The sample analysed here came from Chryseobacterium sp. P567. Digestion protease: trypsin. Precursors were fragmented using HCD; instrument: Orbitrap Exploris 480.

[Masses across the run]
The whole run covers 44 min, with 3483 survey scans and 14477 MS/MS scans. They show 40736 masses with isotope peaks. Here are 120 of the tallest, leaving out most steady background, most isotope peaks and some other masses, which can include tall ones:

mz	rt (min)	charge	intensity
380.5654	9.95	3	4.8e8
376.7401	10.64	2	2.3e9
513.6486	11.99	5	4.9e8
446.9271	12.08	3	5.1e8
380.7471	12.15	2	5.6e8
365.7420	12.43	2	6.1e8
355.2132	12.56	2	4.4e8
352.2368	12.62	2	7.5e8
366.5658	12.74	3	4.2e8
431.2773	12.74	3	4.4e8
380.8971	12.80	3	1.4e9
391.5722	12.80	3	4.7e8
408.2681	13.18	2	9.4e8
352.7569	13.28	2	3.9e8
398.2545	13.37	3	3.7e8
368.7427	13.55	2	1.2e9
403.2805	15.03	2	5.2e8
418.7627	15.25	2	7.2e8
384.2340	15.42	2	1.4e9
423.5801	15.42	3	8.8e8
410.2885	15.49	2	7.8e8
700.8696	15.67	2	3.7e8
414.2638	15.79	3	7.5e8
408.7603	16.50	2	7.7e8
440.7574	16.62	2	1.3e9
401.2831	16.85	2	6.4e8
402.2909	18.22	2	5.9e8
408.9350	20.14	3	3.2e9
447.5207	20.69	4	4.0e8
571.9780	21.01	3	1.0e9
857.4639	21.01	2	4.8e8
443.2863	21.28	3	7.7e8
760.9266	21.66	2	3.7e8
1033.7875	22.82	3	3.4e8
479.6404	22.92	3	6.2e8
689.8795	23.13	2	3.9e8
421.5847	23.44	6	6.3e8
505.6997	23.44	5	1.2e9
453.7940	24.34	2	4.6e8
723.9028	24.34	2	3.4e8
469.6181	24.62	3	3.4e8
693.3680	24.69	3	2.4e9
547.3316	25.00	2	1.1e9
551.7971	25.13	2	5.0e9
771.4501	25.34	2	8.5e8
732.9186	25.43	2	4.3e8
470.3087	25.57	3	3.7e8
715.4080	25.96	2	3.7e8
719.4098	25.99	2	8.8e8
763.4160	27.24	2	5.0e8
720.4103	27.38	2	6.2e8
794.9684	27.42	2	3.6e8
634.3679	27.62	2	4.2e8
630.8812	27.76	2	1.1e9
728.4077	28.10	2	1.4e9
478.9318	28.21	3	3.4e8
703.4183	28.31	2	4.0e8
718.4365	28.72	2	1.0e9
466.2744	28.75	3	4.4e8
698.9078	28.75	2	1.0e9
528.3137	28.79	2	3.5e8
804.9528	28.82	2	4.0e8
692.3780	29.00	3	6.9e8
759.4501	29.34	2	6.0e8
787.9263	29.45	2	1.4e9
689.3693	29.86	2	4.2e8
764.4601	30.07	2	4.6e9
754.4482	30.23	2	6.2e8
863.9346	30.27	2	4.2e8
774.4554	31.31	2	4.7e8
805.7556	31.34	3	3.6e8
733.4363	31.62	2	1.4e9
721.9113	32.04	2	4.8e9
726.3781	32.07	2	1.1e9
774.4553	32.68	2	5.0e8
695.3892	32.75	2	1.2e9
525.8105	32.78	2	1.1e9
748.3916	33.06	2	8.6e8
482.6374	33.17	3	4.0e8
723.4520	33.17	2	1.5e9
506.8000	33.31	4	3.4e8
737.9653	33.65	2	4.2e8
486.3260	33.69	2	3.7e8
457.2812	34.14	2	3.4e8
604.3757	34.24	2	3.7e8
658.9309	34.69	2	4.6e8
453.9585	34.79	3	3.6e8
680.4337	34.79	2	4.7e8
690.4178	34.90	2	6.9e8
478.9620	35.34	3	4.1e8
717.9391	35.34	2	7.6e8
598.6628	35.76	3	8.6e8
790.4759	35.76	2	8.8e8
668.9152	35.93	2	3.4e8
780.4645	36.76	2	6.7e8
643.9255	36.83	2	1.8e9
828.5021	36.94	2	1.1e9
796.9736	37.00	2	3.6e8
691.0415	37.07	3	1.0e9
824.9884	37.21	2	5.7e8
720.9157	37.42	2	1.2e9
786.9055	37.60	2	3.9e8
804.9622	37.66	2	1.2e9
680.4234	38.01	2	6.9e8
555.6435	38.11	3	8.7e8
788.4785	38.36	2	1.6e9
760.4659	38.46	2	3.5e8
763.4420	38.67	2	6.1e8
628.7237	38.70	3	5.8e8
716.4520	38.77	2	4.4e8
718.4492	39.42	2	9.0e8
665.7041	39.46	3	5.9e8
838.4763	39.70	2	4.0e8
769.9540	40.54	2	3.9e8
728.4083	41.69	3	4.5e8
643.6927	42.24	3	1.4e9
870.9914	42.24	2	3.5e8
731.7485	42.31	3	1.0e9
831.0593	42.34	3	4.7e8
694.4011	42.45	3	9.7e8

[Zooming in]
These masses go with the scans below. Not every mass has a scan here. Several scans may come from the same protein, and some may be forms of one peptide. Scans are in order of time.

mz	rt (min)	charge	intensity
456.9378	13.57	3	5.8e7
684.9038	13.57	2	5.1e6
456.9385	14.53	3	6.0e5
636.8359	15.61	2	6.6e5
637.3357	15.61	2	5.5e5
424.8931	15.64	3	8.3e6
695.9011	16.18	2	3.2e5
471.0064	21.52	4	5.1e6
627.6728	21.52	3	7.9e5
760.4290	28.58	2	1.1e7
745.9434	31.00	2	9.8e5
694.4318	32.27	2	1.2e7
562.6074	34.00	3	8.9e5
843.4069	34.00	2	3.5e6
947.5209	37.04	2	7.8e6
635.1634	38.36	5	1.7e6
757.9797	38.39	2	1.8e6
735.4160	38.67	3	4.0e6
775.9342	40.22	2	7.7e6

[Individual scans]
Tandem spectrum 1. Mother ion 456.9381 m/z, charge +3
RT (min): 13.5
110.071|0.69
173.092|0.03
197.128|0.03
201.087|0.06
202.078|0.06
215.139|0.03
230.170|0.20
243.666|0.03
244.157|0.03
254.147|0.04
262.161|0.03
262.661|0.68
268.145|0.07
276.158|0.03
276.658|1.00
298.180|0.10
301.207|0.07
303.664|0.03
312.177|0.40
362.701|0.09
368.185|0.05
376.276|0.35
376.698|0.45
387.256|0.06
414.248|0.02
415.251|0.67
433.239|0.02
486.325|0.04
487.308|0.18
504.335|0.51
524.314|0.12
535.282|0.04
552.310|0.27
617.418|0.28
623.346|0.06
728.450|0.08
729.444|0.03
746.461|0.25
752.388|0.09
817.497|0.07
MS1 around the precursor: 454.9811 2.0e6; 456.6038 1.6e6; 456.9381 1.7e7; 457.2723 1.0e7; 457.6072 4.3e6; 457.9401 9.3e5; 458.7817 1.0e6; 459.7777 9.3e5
Assigned peaks: y1 376.28, y2 504.34, y3 617.42, y4 746.46, y5 817.50, b1 301.21, b2 415.25, b3 552.31, b3^2 276.66, b4 623.35, b4^2 312.18, b5 752.39, b5^2 376.70, b6^2 433.24, y2-H2O 486.33, y2-NH3 487.31, y2-NH3^2 244.16, y4-H2O 728.45, b3-NH3 535.28, b3-NH3^2 268.15, b4-NH3^2 303.66, b5-NH3^2 368.19, a2 387.26, a3 524.31, int(AE-CO) 173.09, int(AE) 201.09, imm(H) 110.07, tag ion 230.17
Rank 1: [+229.1629]-ANHAEIQK[+229.1629]
Reliability: 99%

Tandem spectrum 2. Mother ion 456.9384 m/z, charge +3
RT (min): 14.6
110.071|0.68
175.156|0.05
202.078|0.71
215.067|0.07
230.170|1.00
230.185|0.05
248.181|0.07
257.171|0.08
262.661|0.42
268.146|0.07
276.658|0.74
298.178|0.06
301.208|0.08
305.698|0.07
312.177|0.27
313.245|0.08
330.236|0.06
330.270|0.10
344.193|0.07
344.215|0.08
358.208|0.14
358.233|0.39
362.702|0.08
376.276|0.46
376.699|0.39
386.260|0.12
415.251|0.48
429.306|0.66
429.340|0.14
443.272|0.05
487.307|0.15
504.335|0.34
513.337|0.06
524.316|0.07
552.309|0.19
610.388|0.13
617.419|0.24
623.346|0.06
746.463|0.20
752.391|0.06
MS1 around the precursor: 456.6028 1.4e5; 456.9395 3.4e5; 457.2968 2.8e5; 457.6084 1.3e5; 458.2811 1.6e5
The same precursor as scan 1. Shared peaks include scan 1's b4, b4^2, b5, b5^2, y1, y2, y3 and y4.
Assigned peaks: y1 376.28, y2 504.34, y3 617.42, y4 746.46, b1 301.21, b2 415.25, b3 552.31, b3^2 276.66, b4 623.35, b4^2 312.18, b5 752.39, b5^2 376.70, y2-NH3 487.31, b3-NH3^2 268.15, a3 524.32, imm(H) 110.07, tag ion 230.17
Rank 1: [+229.1629]-ANHAEIQK[+229.1629]
Reliability: 99%

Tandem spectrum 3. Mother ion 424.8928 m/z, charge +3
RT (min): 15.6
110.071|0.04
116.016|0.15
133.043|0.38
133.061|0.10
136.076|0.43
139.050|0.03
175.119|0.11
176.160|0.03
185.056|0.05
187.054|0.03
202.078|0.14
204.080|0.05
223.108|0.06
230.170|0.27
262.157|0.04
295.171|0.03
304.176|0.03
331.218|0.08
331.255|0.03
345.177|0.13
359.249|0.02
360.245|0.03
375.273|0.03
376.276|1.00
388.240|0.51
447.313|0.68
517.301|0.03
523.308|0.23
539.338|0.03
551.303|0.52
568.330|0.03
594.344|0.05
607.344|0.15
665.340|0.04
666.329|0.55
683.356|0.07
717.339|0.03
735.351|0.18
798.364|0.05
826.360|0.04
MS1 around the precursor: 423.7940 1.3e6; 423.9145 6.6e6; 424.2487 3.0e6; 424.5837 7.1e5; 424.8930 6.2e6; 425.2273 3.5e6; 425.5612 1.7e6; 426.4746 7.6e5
Assigned peaks: y1 376.28, y2 447.31, y3 607.34, y3^2 304.18, b1 331.22, b2 388.24, b3 551.30, b4 666.33, b5 826.36, y1-NH3 359.25, a2 360.25, a3 523.31, a5 798.36, imm(C(cam)) 133.04, imm(Y) 136.08, tag ion 230.17
Rank 1: [+229.1629]-TGYDC[+57.0215]AK[+229.1629]
Reliability: 99%

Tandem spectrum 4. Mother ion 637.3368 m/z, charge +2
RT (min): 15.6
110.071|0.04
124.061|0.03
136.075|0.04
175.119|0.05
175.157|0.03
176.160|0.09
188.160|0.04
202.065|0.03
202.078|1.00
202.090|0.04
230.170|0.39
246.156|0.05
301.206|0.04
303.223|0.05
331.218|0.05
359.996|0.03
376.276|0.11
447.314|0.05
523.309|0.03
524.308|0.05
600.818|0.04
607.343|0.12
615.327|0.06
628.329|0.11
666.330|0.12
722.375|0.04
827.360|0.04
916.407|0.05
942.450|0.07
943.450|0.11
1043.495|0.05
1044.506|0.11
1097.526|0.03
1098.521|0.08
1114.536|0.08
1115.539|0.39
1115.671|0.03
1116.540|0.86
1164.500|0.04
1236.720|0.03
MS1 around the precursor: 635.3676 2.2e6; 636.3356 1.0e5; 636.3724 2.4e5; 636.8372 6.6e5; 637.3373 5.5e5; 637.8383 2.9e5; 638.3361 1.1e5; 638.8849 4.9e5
Assigned peaks: y1 376.28, y2 447.31, y3 607.34, y4 722.38, y6 942.45, b1 331.22, b4 666.33, a1 303.22, a3 523.31, precursor-NH3^2 628.33, imm(Y) 136.08, tag ion 230.17, a3 13C 524.31, y6 13C 943.45
Rank 1: [+229.1629]-TGYDC[+57.0215]AK[+229.1629] selected as M+1
Reliability: 90%

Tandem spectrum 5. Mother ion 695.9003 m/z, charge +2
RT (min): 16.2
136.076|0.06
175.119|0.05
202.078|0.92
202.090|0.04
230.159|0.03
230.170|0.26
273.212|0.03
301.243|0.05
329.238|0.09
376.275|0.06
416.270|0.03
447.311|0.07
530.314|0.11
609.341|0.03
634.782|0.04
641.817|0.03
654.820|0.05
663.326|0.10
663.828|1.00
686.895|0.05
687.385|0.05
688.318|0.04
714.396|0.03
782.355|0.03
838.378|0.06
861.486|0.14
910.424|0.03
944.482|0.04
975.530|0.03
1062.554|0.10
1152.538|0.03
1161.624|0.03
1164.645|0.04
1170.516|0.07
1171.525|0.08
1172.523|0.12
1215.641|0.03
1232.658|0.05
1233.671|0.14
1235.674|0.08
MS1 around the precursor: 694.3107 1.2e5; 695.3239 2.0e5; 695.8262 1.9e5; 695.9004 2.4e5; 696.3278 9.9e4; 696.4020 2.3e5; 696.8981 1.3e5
Assigned peaks: y1 376.28, y2 447.31, y6 861.49, y7 975.53, y8 1062.55, b1 329.24, b2 416.27, b3 530.31, b5 714.40, b7 944.48, a1 301.24, precursor-H2O^2 686.90, precursor-NH3^2 687.39, tag ion 230.17
Rank 1: [+229.1629]-VSNPSTEAK[+229.1629]
Reliability: 99%

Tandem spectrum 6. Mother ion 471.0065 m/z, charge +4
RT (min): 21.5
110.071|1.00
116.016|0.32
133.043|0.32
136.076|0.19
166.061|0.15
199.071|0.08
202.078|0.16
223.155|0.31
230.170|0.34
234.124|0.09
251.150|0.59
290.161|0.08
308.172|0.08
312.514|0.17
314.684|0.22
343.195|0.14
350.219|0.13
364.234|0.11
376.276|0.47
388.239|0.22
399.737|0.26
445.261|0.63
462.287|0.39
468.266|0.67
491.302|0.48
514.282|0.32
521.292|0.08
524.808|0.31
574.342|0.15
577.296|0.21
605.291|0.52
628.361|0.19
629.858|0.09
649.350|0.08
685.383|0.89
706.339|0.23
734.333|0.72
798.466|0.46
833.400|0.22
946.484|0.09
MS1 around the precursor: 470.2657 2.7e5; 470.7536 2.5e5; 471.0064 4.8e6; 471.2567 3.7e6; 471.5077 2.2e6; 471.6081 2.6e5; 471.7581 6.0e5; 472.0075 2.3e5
Assigned peaks: y1 376.28, y2 491.30, y3 628.36, y3^2 314.68, y4 685.38, y4^2 343.20, y5 798.47, y5^2 399.74, y6^2 468.27, y6^3 312.51, y7^2 524.81, y8^2 574.34, b2 388.24, b3 445.26, b4 605.29, b5 734.33, b6 833.40, b7 946.48, y9-H2O^2 629.86, a4 577.30, a5 706.34, int(IH-CO) 223.16, int(IH) 251.15, int(HLG) 308.17, int(VIH) 350.22, int(IHL) 364.23, imm(H) 110.07, imm(C(cam)) 133.04, tag ion 230.17
Rank 1: [+229.1629]-GTGC[+57.0215]EVIHLGHDK[+229.1629]
Reliability: 99%

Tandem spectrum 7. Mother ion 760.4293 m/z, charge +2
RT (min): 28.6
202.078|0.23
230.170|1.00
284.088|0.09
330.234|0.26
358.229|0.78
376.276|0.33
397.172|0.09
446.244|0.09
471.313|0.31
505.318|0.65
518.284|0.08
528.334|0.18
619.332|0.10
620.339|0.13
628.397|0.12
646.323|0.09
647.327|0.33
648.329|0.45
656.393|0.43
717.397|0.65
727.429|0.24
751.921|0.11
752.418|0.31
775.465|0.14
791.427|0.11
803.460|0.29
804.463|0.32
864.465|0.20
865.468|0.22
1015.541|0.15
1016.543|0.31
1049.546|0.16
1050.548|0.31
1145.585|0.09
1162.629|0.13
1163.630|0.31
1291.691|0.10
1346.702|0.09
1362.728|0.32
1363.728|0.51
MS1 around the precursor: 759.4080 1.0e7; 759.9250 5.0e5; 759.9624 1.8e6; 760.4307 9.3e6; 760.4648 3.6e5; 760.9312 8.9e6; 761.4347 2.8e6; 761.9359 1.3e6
Assigned peaks: y1 376.28, y2 505.32, y3 620.34, y4 717.40, y5 864.47, y7 1049.55, y8 1162.63, b1 358.23, b2 471.31, b3 528.33, b4 656.39, b5 803.46, b7 1015.54, a1 330.23, a4 628.40, a5 775.47, precursor-NH3^2 751.92, tag ion 230.17, y5 13C 865.47
Rank 1: [+229.1629]-QLGQFPDEK[+229.1629]
Reliability: 99%

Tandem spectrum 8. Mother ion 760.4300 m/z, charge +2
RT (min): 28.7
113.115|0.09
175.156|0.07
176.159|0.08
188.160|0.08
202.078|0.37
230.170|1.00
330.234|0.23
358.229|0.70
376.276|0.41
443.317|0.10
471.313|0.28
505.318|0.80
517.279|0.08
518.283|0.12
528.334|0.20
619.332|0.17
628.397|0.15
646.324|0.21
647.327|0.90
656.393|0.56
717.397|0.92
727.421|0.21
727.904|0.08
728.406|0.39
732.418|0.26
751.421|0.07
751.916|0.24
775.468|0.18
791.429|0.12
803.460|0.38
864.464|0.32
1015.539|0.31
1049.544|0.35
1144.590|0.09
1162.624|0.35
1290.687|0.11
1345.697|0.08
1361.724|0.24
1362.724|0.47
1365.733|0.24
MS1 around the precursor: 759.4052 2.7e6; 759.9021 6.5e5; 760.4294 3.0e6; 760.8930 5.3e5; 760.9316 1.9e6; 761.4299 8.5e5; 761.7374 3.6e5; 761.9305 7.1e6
Same precursor as scan 7 and at about the same time. Recurring here: that scan's b5, b7, y1, y2, y4, y5, y7 and y8.
Assigned peaks: y1 376.28, y2 505.32, y4 717.40, y5 864.46, y7 1049.54, y8 1162.62, b1 358.23, b2 471.31, b3 528.33, b4 656.39, b5 803.46, b7 1015.54, b8 1144.59, a1 330.23, a2 443.32, a4 628.40, a5 775.47, precursor-H2O^2 751.42, precursor-NH3^2 751.92, tag ion 230.17
Rank 1: [+229.1629]-QLGQFPDEK[+229.1629]
Reliability: 99%

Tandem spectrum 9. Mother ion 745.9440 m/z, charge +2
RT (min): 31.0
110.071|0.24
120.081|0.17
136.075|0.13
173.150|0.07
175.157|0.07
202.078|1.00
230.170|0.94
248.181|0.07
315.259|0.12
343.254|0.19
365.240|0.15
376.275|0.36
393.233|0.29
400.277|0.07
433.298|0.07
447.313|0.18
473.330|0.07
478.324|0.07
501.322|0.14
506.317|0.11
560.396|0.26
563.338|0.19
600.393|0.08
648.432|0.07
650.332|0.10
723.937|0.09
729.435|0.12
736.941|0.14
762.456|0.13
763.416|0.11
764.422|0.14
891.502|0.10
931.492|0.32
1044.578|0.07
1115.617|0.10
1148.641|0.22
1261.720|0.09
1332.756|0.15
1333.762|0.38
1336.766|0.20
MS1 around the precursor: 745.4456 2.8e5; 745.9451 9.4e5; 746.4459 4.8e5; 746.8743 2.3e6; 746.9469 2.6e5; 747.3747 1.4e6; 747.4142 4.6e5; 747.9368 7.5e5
Assigned peaks: y1 376.28, y2 447.31, y3 560.40, y5 762.46, y6 891.50, y9 1148.64, b1 343.25, b2 400.28, b3 501.32, b4 600.39, b5 729.44, b7 931.49, b8 1044.58, b9 1115.62, a1 315.26, a3 473.33, precursor-H2O^2 736.94, tag ion 230.17
Rank 1: [+229.1629]-LGTVESDIAK[+229.1629]
Reliability: 99%

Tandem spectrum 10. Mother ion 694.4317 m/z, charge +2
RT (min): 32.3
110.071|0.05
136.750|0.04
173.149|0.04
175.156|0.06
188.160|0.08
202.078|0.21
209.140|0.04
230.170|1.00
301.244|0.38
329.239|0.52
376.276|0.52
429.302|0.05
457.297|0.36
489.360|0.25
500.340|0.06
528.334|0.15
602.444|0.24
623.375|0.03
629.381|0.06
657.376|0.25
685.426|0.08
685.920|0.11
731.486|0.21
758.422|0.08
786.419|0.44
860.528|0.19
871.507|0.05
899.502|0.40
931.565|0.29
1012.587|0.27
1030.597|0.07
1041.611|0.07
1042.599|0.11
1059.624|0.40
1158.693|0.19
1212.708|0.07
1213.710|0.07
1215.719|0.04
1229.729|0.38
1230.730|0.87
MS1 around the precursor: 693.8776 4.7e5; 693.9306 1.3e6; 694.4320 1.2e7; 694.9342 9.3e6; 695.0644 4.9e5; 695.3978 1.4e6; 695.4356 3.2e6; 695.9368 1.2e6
Assigned peaks: y1 376.28, y2 489.36, y3 602.44, y4 731.49, y5 860.53, y6 931.57, y7 1059.62, b1 329.24, b2 457.30, b3 528.33, b4 657.38, b5 786.42, b6 899.50, b7 1012.59, y7-H2O 1041.61, y7-NH3 1042.60, a1 301.24, a2 429.30, a3 500.34, a4 629.38, a5 758.42, a6 871.51, precursor-H2O^2 685.43, precursor-NH3^2 685.92, tag ion 230.17
Rank 1: [+229.1629]-VQAEELLK[+229.1629]
Reliability: 99%

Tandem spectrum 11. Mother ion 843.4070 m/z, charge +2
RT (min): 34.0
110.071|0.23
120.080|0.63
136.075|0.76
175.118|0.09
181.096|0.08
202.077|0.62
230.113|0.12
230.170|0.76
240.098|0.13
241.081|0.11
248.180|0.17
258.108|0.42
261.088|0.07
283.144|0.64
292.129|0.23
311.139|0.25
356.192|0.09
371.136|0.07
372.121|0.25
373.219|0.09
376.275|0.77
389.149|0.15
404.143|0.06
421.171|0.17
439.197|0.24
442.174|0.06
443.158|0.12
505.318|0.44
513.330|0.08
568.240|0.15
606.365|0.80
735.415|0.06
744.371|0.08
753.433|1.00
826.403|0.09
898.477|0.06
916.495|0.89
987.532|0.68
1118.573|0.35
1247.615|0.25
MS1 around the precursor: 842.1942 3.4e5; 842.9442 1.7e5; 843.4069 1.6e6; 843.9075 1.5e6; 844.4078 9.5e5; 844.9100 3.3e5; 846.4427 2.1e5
Assigned peaks: y1 376.28, y2 505.32, y3 606.37, y4 753.43, y5 916.50, y6 987.53, y7 1118.57, y8 1247.62, b2 311.14, b3 439.20, b4 568.24, a2 283.14, int(QE-CO) 230.11, int(QE-H2O) 240.10, int(QE) 258.11, int(EM) 261.09, int(YQ) 292.13, int(QEM-H2O) 371.14, int(QEM) 389.15, int(YQE) 421.17, imm(F) 120.08, imm(Y) 136.08, tag ion 230.17
Rank 1: FYQEMAYFTEK[+229.1629]
Reliability: 99%

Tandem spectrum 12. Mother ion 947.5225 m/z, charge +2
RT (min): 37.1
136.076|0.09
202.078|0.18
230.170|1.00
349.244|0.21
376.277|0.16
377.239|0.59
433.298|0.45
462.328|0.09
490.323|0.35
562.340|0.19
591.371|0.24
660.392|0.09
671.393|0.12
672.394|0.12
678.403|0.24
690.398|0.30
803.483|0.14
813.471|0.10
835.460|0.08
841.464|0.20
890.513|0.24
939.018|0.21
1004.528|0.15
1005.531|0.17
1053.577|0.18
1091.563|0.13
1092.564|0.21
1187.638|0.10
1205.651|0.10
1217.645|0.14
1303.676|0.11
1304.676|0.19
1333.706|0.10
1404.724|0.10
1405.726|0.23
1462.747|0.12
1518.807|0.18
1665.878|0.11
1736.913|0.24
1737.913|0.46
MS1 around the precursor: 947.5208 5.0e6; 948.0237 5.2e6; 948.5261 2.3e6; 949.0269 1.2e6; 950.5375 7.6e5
Assigned peaks: y1 376.28, y2 433.30, y3 562.34, y4 690.40, y5 803.48, y6 890.51, y7 1053.58, y9 1303.68, y10 1404.72, b1 377.24, b2 490.32, b3 591.37, b4 678.40, b5 841.46, b6 1004.53, b7 1091.56, y4-H2O 672.39, b4-H2O 660.39, a1 349.24, a2 462.33, a5 813.47, precursor-NH3^2 939.02, imm(Y) 136.08, tag ion 230.17, b6 13C 1005.53
Rank 1: [+229.1629]-FLTSYYSIQEGK[+229.1629]
Reliability: 99%

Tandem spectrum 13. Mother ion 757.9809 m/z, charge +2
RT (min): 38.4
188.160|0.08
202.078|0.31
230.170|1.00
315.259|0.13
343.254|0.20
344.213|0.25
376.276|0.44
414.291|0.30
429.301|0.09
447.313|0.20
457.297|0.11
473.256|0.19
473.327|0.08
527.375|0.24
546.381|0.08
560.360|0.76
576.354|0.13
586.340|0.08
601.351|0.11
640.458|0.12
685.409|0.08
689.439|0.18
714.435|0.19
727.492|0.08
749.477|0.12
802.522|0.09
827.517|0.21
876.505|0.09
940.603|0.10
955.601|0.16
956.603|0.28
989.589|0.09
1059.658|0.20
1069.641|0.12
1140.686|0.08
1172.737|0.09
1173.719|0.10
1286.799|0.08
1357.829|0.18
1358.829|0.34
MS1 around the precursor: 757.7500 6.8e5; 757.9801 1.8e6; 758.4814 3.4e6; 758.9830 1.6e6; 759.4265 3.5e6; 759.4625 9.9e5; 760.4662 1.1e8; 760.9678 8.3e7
Assigned peaks: y1 376.28, y3 560.36, b1 343.25, b2 414.29, b3 527.38, b4 640.46, b5 727.49, b7 955.60, a1 315.26, tag ion 230.17
Rank 1: [+229.1629]-IAIISIDPSK[+229.1629]
Reliability: 99%
Probable co-eluting peptide: [+229.1629]-AGDIVALTGIK[+229.1629], charge 2, m/z 758.48; its peaks: b3 473.26, y3 546.38, b4 586.34, b5 685.41, b10 1140.69

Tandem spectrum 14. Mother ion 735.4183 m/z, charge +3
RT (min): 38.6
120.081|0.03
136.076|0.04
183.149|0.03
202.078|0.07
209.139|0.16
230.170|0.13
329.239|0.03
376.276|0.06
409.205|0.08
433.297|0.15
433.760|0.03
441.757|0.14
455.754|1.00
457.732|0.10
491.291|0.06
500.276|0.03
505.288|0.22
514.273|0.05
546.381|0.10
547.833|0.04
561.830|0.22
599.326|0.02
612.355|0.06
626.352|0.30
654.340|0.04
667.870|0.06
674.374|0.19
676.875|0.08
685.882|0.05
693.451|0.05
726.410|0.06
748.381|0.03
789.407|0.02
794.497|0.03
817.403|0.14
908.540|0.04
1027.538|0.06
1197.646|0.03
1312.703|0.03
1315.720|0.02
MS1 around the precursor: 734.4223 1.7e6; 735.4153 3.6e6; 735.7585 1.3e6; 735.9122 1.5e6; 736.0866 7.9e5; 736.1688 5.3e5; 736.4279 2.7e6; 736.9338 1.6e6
Assigned peaks: y1 376.28, y2 433.30, y3 546.38, y4 693.45, y5 794.50, y6 908.54, b4 654.34, b5 817.40, b5^2 409.21, b6^2 457.73, b7 1027.54, b7^2 514.27, b9 1197.65, b9^2 599.33, a5 789.41, imm(F) 120.08, imm(Y) 136.08, tag ion 230.17
Rank 1: [+229.1629]-HTGEYPIIGVNTFLGK[+229.1629]
Reliability: 99%

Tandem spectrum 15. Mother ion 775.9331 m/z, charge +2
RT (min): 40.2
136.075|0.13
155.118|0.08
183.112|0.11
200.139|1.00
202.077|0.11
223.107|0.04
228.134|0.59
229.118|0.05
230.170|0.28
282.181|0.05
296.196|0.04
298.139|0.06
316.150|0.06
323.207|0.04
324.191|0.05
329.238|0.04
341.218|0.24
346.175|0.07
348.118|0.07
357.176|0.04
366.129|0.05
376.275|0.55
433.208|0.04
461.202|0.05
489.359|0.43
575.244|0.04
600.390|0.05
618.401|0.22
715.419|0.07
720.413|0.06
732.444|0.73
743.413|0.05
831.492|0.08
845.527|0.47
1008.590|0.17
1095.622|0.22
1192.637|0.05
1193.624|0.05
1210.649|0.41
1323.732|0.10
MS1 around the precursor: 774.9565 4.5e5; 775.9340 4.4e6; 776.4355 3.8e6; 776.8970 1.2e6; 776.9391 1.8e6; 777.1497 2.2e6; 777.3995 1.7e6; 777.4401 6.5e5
Assigned peaks: y1 376.28, y2 489.36, y3 618.40, y4 732.44, y5 845.53, y6 1008.59, y7 1095.62, y8 1210.65, y9 1323.73, b2 228.13, b3 341.22, y3-H2O 600.39, y4-NH3 715.42, y8-H2O 1192.64, y8-NH3 1193.62, b3-H2O 323.21, b3-NH3 324.19, a2 200.14, int(ID) 229.12, int(IDS-H2O) 298.14, int(IDS) 316.15, int(DSY-H2O) 348.12, int(INE) 357.18, int(DSY) 366.13, imm(Y) 136.08, tag ion 230.17
Rank 1: NLIDSYINELK[+229.1629]
Reliability: 99%

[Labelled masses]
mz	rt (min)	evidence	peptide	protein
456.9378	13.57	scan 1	[+229.1629]-ANHAEIQK[+229.1629]	YicC family protein (A0A411DK90)
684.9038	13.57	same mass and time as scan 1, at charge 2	[+229.1629]-ANHAEIQK[+229.1629]	YicC family protein (A0A411DK90)
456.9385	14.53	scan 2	[+229.1629]-ANHAEIQK[+229.1629]	YicC family protein (A0A411DK90)
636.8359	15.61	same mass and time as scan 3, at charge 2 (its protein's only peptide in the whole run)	[+229.1629]-TGYDC[+57.0215]AK[+229.1629]	Cyclic-phosphate processing Receiver domain-containing protein (A0A411DPP4) (rests on one peptide)
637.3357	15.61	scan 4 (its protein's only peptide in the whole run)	[+229.1629]-TGYDC[+57.0215]AK[+229.1629] selected as M+1	Cyclic-phosphate processing Receiver domain-containing protein (A0A411DPP4) (rests on one peptide)
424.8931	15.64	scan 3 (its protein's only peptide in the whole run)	[+229.1629]-TGYDC[+57.0215]AK[+229.1629]	Cyclic-phosphate processing Receiver domain-containing protein (A0A411DPP4) (rests on one peptide)
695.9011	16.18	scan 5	[+229.1629]-VSNPSTEAK[+229.1629]	meaB
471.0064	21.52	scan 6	[+229.1629]-GTGC[+57.0215]EVIHLGHDK[+229.1629]	icmF
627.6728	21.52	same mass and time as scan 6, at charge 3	[+229.1629]-GTGC[+57.0215]EVIHLGHDK[+229.1629]	icmF
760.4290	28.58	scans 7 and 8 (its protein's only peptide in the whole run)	[+229.1629]-QLGQFPDEK[+229.1629]	MBL fold metallo-hydrolase (A0A411DPN9) (rests on one peptide)
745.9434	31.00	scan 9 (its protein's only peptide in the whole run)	[+229.1629]-LGTVESDIAK[+229.1629]	GNAT family N-acetyltransferase (A0A411DTU0) (rests on one peptide)
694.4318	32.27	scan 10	[+229.1629]-VQAEELLK[+229.1629]	meaB
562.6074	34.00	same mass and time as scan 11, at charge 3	FYQEMAYFTEK[+229.1629]	YicC family protein (A0A411DK90)
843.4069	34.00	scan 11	FYQEMAYFTEK[+229.1629]	YicC family protein (A0A411DK90)
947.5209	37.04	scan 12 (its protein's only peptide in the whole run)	[+229.1629]-FLTSYYSIQEGK[+229.1629]	3-phosphoshikimate 1-carboxyvinyltransferase (A0A411DHT9) (rests on one peptide)
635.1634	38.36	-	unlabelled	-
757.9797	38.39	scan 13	[+229.1629]-IAIISIDPSK[+229.1629]	icmF
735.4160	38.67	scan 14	[+229.1629]-HTGEYPIIGVNTFLGK[+229.1629]	icmF
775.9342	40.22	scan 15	NLIDSYINELK[+229.1629]	YicC family protein (A0A411DK90)

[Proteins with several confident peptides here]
- Scans 1, 2, 11 and 15: 3 peptides of YicC family protein (EU348_06065, A0A411DK90, Chryseobacterium indologenes). These scans cover residues 82-92, 199-209 and 258-265 of its 285 residues.
- Scans 5 and 10: 2 peptides of Methylmalonyl Co-A mutase-associated GTPase MeaB (meaB, A0A411DP42, Chryseobacterium indologenes). These scans cover residues 36-43 and 309-317 of its 330 residues.
- Scans 6, 13 and 14: 3 peptides of Fused isobutyryl-CoA mutase (icmF, A0A411DI16, Chryseobacterium indologenes). These scans cover residues 37-49, 229-238 and 1015-1030 of its 1115 residues.